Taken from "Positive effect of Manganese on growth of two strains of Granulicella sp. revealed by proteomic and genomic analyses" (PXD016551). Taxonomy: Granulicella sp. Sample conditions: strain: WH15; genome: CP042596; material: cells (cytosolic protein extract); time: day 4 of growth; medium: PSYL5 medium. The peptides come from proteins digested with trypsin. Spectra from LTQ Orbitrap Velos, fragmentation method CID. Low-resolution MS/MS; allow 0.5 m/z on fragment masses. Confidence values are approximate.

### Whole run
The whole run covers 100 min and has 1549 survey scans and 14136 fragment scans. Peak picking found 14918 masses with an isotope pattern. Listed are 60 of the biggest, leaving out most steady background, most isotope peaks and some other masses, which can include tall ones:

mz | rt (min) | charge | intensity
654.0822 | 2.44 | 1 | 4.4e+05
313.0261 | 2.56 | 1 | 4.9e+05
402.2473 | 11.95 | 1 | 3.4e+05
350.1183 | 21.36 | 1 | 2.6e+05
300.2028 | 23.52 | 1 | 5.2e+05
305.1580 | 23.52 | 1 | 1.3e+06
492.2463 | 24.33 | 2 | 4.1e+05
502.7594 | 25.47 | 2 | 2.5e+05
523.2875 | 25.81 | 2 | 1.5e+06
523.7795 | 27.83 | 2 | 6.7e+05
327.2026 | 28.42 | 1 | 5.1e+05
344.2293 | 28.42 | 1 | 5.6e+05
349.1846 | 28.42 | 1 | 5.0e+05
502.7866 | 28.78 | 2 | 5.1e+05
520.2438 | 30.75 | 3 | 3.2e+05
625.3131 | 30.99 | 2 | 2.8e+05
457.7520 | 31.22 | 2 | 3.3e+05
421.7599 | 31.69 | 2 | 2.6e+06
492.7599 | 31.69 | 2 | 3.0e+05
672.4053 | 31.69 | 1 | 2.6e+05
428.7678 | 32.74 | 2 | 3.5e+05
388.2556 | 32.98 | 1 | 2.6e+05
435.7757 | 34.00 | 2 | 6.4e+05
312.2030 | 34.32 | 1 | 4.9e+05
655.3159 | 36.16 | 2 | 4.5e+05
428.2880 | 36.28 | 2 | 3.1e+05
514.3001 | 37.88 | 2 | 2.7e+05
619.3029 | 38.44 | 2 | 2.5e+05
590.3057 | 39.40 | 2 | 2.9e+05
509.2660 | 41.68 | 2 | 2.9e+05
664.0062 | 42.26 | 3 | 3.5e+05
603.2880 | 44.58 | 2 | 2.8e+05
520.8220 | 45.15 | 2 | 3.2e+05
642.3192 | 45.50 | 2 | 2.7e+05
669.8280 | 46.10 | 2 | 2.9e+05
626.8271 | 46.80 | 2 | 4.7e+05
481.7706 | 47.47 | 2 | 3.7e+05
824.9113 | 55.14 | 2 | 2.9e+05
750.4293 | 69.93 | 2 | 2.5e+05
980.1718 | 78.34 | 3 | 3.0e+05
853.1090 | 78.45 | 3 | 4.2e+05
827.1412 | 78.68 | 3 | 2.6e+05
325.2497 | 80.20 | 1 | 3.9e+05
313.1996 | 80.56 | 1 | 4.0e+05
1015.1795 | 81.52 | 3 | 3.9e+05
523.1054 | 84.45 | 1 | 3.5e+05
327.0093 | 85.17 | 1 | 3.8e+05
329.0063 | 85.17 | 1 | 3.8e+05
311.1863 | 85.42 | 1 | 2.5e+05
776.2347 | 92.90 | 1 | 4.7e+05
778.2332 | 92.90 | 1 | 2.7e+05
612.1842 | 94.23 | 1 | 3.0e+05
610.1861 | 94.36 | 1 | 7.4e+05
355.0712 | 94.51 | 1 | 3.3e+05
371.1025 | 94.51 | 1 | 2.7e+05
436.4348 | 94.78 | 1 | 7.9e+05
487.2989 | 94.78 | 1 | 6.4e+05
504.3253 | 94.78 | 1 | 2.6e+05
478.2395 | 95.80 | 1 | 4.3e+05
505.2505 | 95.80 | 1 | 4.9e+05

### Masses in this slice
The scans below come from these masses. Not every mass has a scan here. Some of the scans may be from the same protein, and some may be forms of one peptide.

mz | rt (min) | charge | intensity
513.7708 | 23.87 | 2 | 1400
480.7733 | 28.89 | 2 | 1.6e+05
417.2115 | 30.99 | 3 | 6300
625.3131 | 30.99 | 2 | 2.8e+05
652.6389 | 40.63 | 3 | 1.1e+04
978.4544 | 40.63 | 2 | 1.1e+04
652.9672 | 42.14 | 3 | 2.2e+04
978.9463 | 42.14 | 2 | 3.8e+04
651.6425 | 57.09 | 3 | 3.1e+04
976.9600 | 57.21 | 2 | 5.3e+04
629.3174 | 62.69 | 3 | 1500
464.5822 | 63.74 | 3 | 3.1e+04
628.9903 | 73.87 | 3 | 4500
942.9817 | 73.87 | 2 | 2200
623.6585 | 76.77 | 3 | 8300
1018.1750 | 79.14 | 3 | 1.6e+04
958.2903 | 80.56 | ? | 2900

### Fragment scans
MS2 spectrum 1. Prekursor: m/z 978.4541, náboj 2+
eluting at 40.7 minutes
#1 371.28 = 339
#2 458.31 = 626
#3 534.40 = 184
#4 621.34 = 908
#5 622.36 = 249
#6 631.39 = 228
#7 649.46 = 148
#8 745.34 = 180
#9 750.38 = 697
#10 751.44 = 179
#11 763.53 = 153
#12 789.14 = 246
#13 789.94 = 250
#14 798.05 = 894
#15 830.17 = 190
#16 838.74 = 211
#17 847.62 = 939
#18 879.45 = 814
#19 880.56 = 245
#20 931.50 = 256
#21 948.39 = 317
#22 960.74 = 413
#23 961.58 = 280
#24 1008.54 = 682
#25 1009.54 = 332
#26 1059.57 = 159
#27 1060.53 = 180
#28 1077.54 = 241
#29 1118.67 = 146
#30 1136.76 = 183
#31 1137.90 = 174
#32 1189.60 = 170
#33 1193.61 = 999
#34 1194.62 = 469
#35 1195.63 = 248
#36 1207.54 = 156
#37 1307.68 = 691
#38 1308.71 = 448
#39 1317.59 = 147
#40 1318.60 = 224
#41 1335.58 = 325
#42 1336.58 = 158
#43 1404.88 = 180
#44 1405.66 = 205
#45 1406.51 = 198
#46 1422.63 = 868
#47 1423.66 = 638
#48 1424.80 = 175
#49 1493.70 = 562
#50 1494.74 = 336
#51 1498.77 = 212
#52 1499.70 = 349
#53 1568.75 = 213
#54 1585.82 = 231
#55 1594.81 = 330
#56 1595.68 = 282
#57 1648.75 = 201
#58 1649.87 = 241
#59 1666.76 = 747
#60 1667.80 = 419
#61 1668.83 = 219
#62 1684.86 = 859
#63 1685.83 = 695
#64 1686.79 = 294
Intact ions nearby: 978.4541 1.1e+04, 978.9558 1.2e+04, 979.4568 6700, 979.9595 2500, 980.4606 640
Assigned peaks: 371.28 [y3]; 458.31 [y4]; 534.40 [b5]; 621.34 [y5]; 622.36 [y5 iso1]; 631.39 [b6-H2O]; 649.46 [b6]; 745.34 [b7-H2O]; 750.38 [y6]; 751.44 [y6 iso1]; 763.53 [b7]; 798.05 [y14²⁺]; 847.62 [y15²⁺]; 879.45 [y7]; 880.56 [y7 iso1]; 931.50 [b9-NH3]; 948.39 [b9]; 1008.54 [y8]; 1009.54 [y8 iso1]; 1059.57 [b10-H2O]; 1060.53 [b10-NH3]; 1077.54 [b10]; 1189.60 [b11-NH3]; 1193.61 [y10]; 1194.62 [y10 iso1]; 1307.68 [y11]; 1308.71 [y11 iso1]; 1317.59 [b12-H2O]; 1318.60 [b12-NH3]; 1335.58 [b12]; 1336.58 [b12 iso1]; 1405.66 [y12-NH3]; 1406.51 [y12-NH3 iso1]; 1422.63 [y12]; 1423.66 [y12 iso1]; 1493.70 [y13]; 1494.74 [y13 iso1]; 1498.77 [b13]; 1568.75 [b14-NH3]; 1585.82 [b14]; 1594.81 [y14]; 1595.68 [y14 iso1]; 1666.76 [b15-H2O]; 1667.80 [b15-H2O iso1]; 1684.86 [b15]; 1685.83 [b15 iso1]
Rank 1: VYVTADNGQEEEYSVPR [0.99]
Protein: DNA-directed RNA polymerase subunit beta' (rpoC, A0A4Q0T5L3, Granulicella sibirica)

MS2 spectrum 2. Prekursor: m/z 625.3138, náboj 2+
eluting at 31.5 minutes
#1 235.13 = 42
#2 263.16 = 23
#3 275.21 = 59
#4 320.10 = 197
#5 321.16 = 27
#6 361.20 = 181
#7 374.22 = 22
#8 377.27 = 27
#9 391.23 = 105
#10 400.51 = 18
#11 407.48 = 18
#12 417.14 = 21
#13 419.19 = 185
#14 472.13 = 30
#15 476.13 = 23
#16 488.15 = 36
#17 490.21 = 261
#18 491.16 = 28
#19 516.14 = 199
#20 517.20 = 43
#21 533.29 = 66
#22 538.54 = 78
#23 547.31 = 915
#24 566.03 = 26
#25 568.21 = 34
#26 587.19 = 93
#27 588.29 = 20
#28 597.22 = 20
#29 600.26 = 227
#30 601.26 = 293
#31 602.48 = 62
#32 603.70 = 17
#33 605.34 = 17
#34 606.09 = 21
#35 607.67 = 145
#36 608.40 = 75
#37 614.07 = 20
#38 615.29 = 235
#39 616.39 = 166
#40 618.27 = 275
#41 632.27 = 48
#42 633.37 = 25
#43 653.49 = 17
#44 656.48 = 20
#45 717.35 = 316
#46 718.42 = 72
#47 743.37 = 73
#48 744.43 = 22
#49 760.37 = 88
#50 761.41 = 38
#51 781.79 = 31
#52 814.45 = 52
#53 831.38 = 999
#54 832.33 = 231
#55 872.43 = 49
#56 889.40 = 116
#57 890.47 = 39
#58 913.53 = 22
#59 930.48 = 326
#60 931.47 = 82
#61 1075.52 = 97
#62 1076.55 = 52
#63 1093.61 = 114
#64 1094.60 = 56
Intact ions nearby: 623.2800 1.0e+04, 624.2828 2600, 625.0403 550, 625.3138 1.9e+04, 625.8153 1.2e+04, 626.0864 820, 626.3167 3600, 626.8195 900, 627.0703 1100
Assigned peaks: 320.10 [b3]; 361.20 [y3]; 391.23 [a4]; 419.19 [b4]; 472.13 [y4-H2O]; 490.21 [y4]; 491.16 [y4 iso1]; 516.14 [b5-NH3]; 517.20 [b5-NH3 iso1]; 533.29 [b5]; 547.31 [y9²⁺]; 600.26 [y5-H2O]; 601.26 [y5-NH3]; 615.29 [b6-NH3]; 618.27 [y5]; 632.27 [b6]; 633.37 [b6 iso1]; 717.35 [y6]; 718.42 [y6 iso1]; 743.37 [b7-NH3]; 744.43 [b7-NH3 iso1]; 760.37 [b7]; 761.41 [b7 iso1]; 814.45 [y7-NH3]; 831.38 [y7]; 832.33 [y7 iso1]; 872.43 [b8-NH3]; 889.40 [b8]; 890.47 [b8 iso1]; 930.48 [y8]; 931.47 [y8 iso1]; 1075.52 [b10]; 1093.61 [y9]; 1094.60 [y9 iso1]
Rank 1: GVYVNVQEGER [0.99]
Protein: DNA-directed RNA polymerase subunit beta' (rpoC, A0A4Q0T5L3, Granulicella sibirica)

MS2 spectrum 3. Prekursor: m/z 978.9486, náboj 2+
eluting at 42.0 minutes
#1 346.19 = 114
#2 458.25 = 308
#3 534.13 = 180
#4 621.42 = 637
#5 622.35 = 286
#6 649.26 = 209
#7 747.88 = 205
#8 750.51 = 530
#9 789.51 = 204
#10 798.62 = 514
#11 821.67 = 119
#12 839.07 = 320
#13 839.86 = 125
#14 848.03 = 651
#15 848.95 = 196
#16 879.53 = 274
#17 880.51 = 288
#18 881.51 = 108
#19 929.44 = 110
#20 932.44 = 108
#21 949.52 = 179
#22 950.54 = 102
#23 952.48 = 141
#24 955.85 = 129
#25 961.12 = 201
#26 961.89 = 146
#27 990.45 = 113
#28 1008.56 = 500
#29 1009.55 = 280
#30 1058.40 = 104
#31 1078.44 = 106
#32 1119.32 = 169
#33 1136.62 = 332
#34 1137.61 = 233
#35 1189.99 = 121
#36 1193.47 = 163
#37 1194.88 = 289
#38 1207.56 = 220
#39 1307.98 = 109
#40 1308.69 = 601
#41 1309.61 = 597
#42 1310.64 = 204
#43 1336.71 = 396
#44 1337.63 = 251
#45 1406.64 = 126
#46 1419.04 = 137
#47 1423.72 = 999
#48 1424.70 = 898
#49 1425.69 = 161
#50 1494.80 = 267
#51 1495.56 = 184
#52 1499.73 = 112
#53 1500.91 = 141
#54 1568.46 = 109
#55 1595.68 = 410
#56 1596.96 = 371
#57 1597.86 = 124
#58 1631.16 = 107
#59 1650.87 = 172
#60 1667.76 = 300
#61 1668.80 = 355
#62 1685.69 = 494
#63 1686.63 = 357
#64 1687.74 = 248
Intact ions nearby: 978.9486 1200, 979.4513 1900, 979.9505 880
Relative to scan 1, this peptide measures about 0.99 Da heavier. The peaks in common include scan 1's y4, y5, y6, y7, y8 and y15²⁺.
Assigned peaks: 458.25 [y4]; 621.42 [y5]; 622.35 [y5 iso1]; 747.88 [y13²⁺]; 750.51 [y6]; 798.62 [y14²⁺]; 848.03 [y15²⁺]; 879.53 [y7]; 929.44 [y16²⁺]; 932.44 [b9-NH3]; 949.52 [b9]; 950.54 [b9 iso1]; 1008.56 [y8]; 1009.55 [y8 iso1]; 1078.44 [b10]; 1136.62 [y9]; 1137.61 [y9 iso1]; 1207.56 [b11]; 1308.69 [y11]; 1309.61 [y11 iso1]; 1336.71 [b12]; 1337.63 [b12 iso1]; 1406.64 [y12-NH3]; 1423.72 [y12]; 1424.70 [y12 iso1]; 1494.80 [y13]; 1499.73 [b13]; 1595.68 [y14]; 1667.76 [b15-H2O]; 1668.80 [b15-NH3]; 1685.69 [b15]; 1686.63 [b15 iso1]
Rank 1: VYVTADN[+0.9840]GQEEEYSVPR [0.95]
Protein: DNA-directed RNA polymerase subunit beta' (rpoC, A0A4Q0T5L3, Granulicella sibirica)

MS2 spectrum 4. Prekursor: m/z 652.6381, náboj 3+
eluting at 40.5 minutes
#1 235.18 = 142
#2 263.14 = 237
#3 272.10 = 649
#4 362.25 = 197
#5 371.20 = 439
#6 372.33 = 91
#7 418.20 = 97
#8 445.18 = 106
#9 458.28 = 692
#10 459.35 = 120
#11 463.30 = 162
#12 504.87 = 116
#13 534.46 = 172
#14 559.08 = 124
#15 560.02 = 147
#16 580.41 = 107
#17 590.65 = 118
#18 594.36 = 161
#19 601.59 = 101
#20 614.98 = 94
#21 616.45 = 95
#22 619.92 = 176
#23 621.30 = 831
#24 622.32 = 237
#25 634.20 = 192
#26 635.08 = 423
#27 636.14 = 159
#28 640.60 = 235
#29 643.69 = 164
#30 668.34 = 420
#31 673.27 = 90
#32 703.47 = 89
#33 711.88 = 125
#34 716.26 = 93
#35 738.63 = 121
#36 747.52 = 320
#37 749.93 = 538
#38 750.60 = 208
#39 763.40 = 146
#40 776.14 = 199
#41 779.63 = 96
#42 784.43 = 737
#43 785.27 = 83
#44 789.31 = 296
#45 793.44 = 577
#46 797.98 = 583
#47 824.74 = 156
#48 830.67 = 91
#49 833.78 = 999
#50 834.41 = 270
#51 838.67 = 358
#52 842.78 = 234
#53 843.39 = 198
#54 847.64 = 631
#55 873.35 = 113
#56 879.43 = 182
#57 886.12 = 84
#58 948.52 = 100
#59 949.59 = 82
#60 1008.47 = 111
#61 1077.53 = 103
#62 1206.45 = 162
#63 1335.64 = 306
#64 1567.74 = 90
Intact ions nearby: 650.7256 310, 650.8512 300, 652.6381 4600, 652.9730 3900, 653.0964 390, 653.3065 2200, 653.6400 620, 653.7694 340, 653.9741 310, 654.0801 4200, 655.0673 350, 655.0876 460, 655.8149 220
Same neutral mass as scan 1, in a different charge state and at about the same time. Recurring here: that scan's b12, y3, y4, y5, y7, y8, y14²⁺ and y15²⁺.
Assigned peaks: 235.18 [a2]; 263.14 [b2]; 272.10 [y2]; 362.25 [b3]; 371.20 [y3]; 372.33 [y3 iso1]; 445.18 [b4-H2O]; 458.28 [y4]; 459.35 [y4 iso1]; 463.30 [b4]; 504.87 [y8²⁺]; 621.30 [y5]; 622.32 [y5 iso1]; 668.34 [b12²⁺]; 711.88 [y12²⁺]; 747.52 [y13²⁺]; 749.93 [b13²⁺]; 763.40 [b7]; 784.43 [b14-H2O²⁺]; 793.44 [b14²⁺]; 797.98 [y14²⁺]; 833.78 [b15-H2O²⁺]; 842.78 [b15²⁺]; 847.64 [y15²⁺]; 879.43 [y7]; 948.52 [b9]; 1008.47 [y8]; 1077.53 [b10]; 1206.45 [b11]; 1335.64 [b12]
Rank 1: VYVTADNGQEEEYSVPR [0.99]
Protein: DNA-directed RNA polymerase subunit beta' (rpoC, A0A4Q0T5L3, Granulicella sibirica)

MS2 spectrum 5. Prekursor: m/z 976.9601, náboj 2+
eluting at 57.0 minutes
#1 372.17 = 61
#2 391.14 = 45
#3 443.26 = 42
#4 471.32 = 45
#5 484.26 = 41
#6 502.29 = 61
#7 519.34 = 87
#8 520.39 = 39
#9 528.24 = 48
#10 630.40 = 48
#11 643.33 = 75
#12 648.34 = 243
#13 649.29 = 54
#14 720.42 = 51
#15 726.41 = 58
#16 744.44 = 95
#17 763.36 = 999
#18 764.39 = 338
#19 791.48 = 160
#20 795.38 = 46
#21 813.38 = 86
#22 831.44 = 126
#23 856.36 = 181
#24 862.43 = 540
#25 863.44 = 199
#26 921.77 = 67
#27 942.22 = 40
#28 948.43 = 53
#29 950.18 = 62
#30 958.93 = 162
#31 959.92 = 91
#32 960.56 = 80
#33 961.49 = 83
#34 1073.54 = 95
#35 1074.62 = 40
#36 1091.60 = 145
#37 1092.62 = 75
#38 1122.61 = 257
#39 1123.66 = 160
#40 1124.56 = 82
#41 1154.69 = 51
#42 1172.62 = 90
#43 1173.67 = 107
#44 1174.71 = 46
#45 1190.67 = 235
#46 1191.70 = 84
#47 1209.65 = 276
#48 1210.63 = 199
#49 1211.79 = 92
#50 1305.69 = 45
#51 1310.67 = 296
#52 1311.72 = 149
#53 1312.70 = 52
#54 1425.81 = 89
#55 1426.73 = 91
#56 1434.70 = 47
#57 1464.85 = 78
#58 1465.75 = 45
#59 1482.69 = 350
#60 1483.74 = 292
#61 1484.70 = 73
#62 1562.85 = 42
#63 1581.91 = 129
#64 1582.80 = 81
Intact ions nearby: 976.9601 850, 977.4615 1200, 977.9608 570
Assigned peaks: 391.14 [y3]; 502.29 [y4-NH3]; 519.34 [y4]; 520.39 [y4 iso1]; 630.40 [y5-H2O]; 648.34 [y5]; 649.29 [y5 iso1]; 720.42 [y12²⁺]; 763.36 [y6]; 764.39 [y6 iso1]; 813.38 [b8-H2O]; 831.44 [b8]; 862.43 [y7]; 863.44 [y7 iso1]; 960.56 [b9-H2O]; 1073.54 [b10-H2O]; 1074.62 [b10-H2O iso1]; 1091.60 [b10]; 1092.62 [b10 iso1]; 1122.61 [y9]; 1123.66 [y9 iso1]; 1172.62 [b11-H2O]; 1190.67 [b11]; 1191.70 [b11 iso1]; 1305.69 [b12]; 1434.70 [b13]; 1562.85 [b14]
Rank 1: VEEVGDTTFLVDQ[+0.9840]QTDR [0.80]; or VEEVGDTTFLVDQQ[+0.9840]TDR [0.05]
The site of the modification is ambiguous.
Protein: DNA-directed RNA polymerase subunit beta' (rpoC, A0A4Q0T5L3, Granulicella sibirica)

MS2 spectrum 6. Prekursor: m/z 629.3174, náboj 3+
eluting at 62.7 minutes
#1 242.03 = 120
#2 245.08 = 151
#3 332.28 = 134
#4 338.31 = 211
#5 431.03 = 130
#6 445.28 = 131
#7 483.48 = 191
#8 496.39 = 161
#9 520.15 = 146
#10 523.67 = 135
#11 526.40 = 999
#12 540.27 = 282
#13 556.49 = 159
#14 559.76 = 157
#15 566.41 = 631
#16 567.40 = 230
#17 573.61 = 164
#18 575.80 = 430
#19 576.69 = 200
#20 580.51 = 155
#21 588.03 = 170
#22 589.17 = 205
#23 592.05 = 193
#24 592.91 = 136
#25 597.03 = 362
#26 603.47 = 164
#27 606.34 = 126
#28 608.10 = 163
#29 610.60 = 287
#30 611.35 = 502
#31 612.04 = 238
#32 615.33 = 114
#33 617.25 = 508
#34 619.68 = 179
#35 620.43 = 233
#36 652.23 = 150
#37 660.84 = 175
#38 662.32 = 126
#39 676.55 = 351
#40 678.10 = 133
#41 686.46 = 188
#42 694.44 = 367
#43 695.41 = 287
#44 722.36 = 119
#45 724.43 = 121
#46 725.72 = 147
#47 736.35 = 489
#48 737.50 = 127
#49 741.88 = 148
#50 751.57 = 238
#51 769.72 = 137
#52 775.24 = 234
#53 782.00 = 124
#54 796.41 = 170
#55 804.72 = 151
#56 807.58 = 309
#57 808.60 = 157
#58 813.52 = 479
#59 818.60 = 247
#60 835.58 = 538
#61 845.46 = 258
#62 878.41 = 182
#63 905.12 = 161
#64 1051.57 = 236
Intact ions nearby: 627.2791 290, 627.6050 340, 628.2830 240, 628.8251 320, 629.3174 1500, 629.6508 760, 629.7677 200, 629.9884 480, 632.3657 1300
Assigned peaks: 338.31 [y2]; 526.40 [y8²⁺]; 540.27 [b9²⁺]; 566.41 [y4]; 567.40 [y4 iso1]; 575.80 [y9²⁺]; 588.03 [b10-H2O²⁺]; 597.03 [b10²⁺]; 606.34 [b5-NH3]; 660.84 [b11²⁺]; 694.44 [y5]; 725.72 [b12²⁺]; 736.35 [b6]; 737.50 [b6 iso1]; 775.24 [b13²⁺]; 807.58 [y6]; 808.60 [y6 iso1]; 835.58 [b7]; 1051.57 [y8]
Rank 1: ALQM[+15.9949]YLVN[+0.9840]EIQEVYR [0.80]
Protein: DNA-directed RNA polymerase subunit beta' (rpoC, A0A4Q0T5L3, Granulicella sibirica), if the peptide is right

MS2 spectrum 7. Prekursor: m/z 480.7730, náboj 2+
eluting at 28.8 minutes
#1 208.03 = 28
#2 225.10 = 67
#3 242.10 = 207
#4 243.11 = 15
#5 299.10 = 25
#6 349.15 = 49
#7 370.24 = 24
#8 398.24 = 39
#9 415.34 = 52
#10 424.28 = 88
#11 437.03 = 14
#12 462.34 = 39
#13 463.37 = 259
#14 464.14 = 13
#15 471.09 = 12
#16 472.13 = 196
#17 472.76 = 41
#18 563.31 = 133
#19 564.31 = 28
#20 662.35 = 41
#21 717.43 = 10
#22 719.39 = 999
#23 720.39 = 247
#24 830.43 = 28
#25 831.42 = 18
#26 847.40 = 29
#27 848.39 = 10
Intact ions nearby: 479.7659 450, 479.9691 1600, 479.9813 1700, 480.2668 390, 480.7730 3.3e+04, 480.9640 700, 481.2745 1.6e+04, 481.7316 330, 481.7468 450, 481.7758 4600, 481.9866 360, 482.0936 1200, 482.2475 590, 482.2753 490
Assigned peaks: 225.10 [b2-NH3]; 242.10 [b2]; 299.10 [b3]; 349.15 [y3]; 370.24 [a4]; 398.24 [b4]; 415.34 [y8-H2O²⁺]; 424.28 [y8²⁺]; 462.34 [y4]; 563.31 [y5]; 564.31 [y5 iso1]; 662.35 [y6]; 719.39 [y7]; 720.39 [y7 iso1]; 830.43 [y8-NH3]; 831.42 [y8-NH3 iso1]; 847.40 [y8]; 848.39 [y8 iso1]
Rank 1: LQGVTISDK [0.99]
Protein: DNA-directed RNA polymerase subunit beta' (rpoC, A0A4Q0T5L3, Granulicella sibirica)

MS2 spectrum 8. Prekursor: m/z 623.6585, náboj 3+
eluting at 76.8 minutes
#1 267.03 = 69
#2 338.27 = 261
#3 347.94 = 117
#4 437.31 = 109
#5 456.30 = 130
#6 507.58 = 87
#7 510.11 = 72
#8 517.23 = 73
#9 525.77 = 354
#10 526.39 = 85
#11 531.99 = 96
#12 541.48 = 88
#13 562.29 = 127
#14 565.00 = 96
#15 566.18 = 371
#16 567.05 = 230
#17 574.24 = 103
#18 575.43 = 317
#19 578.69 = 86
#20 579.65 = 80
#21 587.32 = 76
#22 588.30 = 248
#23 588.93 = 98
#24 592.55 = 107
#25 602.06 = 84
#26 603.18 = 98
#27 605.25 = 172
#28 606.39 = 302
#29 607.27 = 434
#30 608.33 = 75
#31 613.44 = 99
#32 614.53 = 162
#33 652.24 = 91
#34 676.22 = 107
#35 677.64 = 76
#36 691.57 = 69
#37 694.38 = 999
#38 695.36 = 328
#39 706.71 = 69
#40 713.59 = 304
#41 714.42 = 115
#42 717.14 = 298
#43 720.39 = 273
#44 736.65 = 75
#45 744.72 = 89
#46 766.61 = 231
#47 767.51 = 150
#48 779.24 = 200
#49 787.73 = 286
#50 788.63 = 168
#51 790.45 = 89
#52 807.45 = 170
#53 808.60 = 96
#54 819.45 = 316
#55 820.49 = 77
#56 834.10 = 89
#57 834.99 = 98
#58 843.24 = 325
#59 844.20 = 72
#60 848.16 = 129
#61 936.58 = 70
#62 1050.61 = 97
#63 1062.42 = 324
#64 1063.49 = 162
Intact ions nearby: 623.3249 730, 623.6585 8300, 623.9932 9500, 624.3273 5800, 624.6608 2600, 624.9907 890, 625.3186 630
Assigned peaks: 338.27 [y2]; 437.31 [y3]; 525.77 [y8²⁺]; 531.99 [b9²⁺]; 566.18 [y4]; 575.43 [y9²⁺]; 588.30 [b10²⁺]; 607.27 [b5]; 608.33 [b5 iso1]; 694.38 [y5]; 695.36 [y5 iso1]; 713.59 [y11²⁺]; 717.14 [b12²⁺]; 720.39 [b6]; 766.61 [b13²⁺]; 779.24 [y12²⁺]; 790.45 [y6-NH3]; 807.45 [y6]; 808.60 [y6 iso1]; 819.45 [b7]; 820.49 [b7 iso1]; 834.10 [y13-H2O²⁺]; 843.24 [y13²⁺]; 848.16 [b14²⁺]; 936.58 [y7]; 1050.61 [y8]; 1062.42 [b9]; 1063.49 [b9 iso1]
Rank 1: ALQMYLVNEIQEVYR [0.99]
Protein: DNA-directed RNA polymerase subunit beta' (rpoC, A0A4Q0T5L3, Granulicella sibirica)

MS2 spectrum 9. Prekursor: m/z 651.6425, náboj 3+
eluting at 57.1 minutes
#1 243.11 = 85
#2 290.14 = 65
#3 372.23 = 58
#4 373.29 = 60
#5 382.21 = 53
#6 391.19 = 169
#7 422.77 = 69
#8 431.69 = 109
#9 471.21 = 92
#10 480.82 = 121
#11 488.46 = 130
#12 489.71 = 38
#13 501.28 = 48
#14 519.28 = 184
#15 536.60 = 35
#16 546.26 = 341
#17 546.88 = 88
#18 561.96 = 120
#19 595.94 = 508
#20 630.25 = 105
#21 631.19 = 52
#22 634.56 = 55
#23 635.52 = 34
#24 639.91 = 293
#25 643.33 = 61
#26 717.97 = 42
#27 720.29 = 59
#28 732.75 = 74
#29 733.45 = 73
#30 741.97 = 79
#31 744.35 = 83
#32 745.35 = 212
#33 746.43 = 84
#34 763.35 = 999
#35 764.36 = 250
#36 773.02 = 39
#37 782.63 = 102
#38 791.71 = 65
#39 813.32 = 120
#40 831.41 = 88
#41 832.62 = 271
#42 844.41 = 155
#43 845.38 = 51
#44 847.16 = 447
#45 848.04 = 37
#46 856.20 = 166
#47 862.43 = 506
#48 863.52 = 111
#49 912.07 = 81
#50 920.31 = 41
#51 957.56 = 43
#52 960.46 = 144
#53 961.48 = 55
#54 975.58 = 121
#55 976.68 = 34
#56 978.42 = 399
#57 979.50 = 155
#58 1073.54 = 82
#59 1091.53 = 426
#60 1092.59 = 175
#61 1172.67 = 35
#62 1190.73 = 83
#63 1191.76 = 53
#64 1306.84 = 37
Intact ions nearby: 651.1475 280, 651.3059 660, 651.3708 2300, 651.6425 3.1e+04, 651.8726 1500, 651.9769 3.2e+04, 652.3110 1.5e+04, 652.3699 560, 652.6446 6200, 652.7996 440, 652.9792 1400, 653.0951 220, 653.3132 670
Assigned peaks: 290.14 [y2]; 382.21 [y6²⁺]; 391.19 [y3]; 431.69 [y7²⁺]; 480.82 [b9-H2O²⁺]; 488.46 [y8²⁺]; 489.71 [b9²⁺]; 501.28 [y4-H2O]; 519.28 [y4]; 546.26 [b10²⁺]; 561.96 [y9²⁺]; 595.94 [b11²⁺]; 630.25 [y5-H2O]; 631.19 [y5-H2O iso1]; 717.97 [b13²⁺]; 720.29 [y12²⁺]; 745.35 [y6-H2O]; 746.43 [y6-H2O iso1]; 763.35 [y6]; 764.36 [y6 iso1]; 773.02 [b14-H2O²⁺]; 831.41 [b8]; 832.62 [b15²⁺]; 844.41 [y7-H2O]; 862.43 [y7]; 863.52 [y7 iso1]; 957.56 [y8-H2O]; 960.46 [b9-H2O]; 961.48 [b9-H2O iso1]; 975.58 [y8]; 976.68 [y8 iso1]; 978.42 [b9]; 979.50 [b9 iso1]; 1073.54 [b10-H2O]; 1091.53 [b10]; 1092.59 [b10 iso1]; 1172.67 [b11-H2O]; 1190.73 [b11]; 1191.76 [b11 iso1]
Rank 1: VEEVGDTTFLVDQ[+0.9840]QTDR [0.98]
Protein: DNA-directed RNA polymerase subunit beta' (rpoC, A0A4Q0T5L3, Granulicella sibirica)

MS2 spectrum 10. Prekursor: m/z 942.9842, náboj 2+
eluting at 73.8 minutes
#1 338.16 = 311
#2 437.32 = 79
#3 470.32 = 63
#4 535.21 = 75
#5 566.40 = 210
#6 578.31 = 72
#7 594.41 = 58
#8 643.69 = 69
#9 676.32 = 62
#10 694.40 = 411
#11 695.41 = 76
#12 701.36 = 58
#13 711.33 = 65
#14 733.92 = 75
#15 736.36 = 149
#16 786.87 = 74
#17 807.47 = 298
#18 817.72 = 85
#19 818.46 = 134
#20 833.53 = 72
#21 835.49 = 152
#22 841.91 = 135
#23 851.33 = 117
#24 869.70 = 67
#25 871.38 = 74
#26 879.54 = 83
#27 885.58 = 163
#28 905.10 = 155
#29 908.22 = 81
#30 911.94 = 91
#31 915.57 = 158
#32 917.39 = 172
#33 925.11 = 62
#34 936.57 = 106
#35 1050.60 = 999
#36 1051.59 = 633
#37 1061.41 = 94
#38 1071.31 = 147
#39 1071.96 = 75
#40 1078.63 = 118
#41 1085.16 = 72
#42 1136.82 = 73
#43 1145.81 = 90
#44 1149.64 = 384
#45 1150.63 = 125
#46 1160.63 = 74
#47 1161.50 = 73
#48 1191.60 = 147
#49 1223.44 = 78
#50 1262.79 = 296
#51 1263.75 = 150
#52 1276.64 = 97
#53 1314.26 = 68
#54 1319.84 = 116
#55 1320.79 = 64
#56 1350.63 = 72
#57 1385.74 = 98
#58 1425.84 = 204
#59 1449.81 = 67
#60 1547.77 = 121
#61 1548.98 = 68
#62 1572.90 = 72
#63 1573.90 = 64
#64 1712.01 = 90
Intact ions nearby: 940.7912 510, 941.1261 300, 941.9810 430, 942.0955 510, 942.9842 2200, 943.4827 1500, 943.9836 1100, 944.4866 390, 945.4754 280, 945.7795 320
Against scan 8, this peptide measures about 16.00 Da heavier. Shared peaks include that scan's y2, y3, y4, y5, y6, y7 and y8. Shifted by that mass, divided by the ion's charge: that scan's b6 to 736.36, b7 to 835.49, b9 to 1078.63, y12²⁺ to 786.87, y13²⁺ to 851.33.
Assigned peaks: 338.16 [y2]; 437.32 [y3]; 566.40 [y4]; 676.32 [y5-H2O]; 694.40 [y5]; 695.41 [y5 iso1]; 736.36 [b6]; 786.87 [y12²⁺]; 807.47 [y6]; 818.46 [b7-NH3]; 835.49 [b7]; 851.33 [y13²⁺]; 936.57 [y7]; 1050.60 [y8]; 1051.59 [y8 iso1]; 1061.41 [b9-NH3]; 1078.63 [b9]; 1149.64 [y9]; 1150.63 [y9 iso1]; 1191.60 [b10]; 1262.79 [y10]; 1263.75 [y10 iso1]; 1319.84 [b11]; 1320.79 [b11 iso1]; 1425.84 [y11]; 1547.77 [b13]; 1572.90 [y12]; 1573.90 [y12 iso1]
Rank 1: ALQM[+15.9949]YLVNEIQEVYR [0.99]
Protein: DNA-directed RNA polymerase subunit beta' (rpoC, A0A4Q0T5L3, Granulicella sibirica)

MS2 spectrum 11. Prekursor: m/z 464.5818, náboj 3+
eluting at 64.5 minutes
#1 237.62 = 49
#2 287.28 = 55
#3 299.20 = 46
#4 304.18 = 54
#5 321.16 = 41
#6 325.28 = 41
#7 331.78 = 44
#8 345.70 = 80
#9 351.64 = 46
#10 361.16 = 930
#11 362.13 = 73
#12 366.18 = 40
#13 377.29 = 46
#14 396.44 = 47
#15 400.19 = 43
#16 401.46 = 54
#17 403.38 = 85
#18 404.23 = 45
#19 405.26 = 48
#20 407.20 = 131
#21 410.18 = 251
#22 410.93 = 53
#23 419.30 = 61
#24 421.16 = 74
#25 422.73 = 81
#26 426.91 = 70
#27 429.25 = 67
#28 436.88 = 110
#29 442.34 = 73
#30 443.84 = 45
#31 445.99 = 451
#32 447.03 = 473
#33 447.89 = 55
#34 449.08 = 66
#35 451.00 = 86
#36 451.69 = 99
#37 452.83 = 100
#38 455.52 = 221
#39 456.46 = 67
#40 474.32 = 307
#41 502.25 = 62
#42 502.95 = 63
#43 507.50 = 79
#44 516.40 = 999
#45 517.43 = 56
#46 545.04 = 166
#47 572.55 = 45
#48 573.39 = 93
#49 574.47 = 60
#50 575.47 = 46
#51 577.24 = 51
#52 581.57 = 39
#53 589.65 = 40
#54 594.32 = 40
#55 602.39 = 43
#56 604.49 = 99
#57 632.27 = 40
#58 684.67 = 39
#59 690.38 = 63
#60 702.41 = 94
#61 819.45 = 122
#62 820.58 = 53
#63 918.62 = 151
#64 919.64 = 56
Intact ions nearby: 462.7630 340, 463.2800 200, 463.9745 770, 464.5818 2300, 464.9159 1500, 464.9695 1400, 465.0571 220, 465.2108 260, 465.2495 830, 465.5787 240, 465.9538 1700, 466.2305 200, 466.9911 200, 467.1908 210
Assigned peaks: 304.18 [y2]; 345.70 [b6²⁺]; 361.16 [y3]; 362.13 [y3 iso1]; 410.18 [b7²⁺]; 451.00 [b8-H2O²⁺]; 474.32 [y4]; 516.40 [b9²⁺]; 545.04 [b10²⁺]; 573.39 [y5]; 577.24 [b5]; 690.38 [b6]; 702.41 [y6]; 819.45 [b7]; 820.58 [b7 iso1]; 918.62 [b8]; 919.64 [b8 iso1]
Rank 1: NPHDILEVLGD[+14.0157]R [0.80]; or NPHDILEVLGDR[+14.0157] [0.10]
The site of the modification is ambiguous.
Protein: DNA-directed RNA polymerase subunit beta' (rpoC, A0A4Q0T5L3, Granulicella sibirica)

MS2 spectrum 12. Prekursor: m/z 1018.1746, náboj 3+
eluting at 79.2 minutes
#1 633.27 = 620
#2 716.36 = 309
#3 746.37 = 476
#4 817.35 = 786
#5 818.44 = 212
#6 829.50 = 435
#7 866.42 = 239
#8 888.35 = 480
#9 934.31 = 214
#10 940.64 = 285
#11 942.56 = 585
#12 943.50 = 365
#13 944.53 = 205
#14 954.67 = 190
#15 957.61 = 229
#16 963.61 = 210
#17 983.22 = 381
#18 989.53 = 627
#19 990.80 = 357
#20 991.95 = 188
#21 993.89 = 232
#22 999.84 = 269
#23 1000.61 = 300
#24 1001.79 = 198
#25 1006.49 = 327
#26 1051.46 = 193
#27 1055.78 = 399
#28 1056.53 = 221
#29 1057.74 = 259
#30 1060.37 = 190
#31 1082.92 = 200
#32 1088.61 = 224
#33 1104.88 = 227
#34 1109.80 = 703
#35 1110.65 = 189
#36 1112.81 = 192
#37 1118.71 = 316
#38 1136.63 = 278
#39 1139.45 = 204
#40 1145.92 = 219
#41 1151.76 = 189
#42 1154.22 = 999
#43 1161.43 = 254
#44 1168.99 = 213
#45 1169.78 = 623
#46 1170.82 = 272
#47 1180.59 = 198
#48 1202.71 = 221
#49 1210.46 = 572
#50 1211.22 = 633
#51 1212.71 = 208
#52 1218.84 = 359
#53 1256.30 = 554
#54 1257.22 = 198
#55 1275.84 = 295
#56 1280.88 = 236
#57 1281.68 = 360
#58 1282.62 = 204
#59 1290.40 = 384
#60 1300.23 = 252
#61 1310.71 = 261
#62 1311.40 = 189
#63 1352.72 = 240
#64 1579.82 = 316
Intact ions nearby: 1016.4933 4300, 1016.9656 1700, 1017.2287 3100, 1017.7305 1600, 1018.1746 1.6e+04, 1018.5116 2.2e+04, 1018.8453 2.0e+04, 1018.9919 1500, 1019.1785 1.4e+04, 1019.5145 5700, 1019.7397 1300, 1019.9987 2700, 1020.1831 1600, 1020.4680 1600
Assigned peaks: 633.27 [y5]; 746.37 [y6]; 817.35 [y7]; 818.44 [y7 iso1]; 888.35 [y8]; 957.61 [y18²⁺]; 983.22 [b18²⁺]; 989.53 [y9]; 1082.92 [b20²⁺]; 1088.61 [y10]; 1118.71 [b21²⁺]; 1139.45 [b10]; 1154.22 [b22²⁺]; 1210.46 [b23²⁺ or b11]; 1256.30 [y23²⁺]; 1281.68 [b12]; 1282.62 [b12 iso1]; 1310.71 [b25²⁺]; 1352.72 [b13]; 1579.82 [b15]
Rank 1: NVQLSPELEEAAAQVQQEVTAAIEAEER [0.90]
Protein: DNA-directed RNA polymerase subunit beta' (rpoC, A0A4Q0T5L3, Granulicella sibirica)

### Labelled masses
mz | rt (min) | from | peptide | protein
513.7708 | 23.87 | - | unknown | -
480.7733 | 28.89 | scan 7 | LQGVTISDK | rpoC
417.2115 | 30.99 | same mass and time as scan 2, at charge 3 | GVYVNVQEGER | rpoC
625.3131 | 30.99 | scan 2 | GVYVNVQEGER | rpoC
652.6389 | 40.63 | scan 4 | VYVTADNGQEEEYSVPR | rpoC
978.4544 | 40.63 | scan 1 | VYVTADNGQEEEYSVPR | rpoC
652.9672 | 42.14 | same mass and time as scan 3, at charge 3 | VYVTADN[+0.9840]GQEEEYSVPR | rpoC
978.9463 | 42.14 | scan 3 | VYVTADN[+0.9840]GQEEEYSVPR | rpoC
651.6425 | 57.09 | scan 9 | VEEVGDTTFLVDQ[+0.9840]QTDR | rpoC
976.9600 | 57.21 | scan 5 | VEEVGDTTFLVDQ[+0.9840]QTDR (site uncertain) | rpoC
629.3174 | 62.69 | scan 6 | ALQM[+15.9949]YLVN[+0.9840]EIQEVYR (uncertain) | rpoC, if the peptide is right
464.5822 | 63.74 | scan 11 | NPHDILEVLGD[+14.0157]R (site uncertain) | rpoC
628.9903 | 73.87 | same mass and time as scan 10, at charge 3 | ALQM[+15.9949]YLVNEIQEVYR | rpoC
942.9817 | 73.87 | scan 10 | ALQM[+15.9949]YLVNEIQEVYR | rpoC
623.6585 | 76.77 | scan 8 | ALQMYLVNEIQEVYR | rpoC
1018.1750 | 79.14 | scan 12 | NVQLSPELEEAAAQVQQEVTAAIEAEER | rpoC
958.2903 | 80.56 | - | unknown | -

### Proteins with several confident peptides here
- Scans 1, 2, 3, 4, 5, 7, 8, 9, 10, 11 and 12: 7 peptides of DNA-directed RNA polymerase subunit beta' (rpoC, A0A4Q0T5L3, Granulicella sibirica). These scans cover residues 1160-1187, 1200-1235, 1250-1266 and 1352-1379 of its 1396 residues. Scan 6 may belong here too.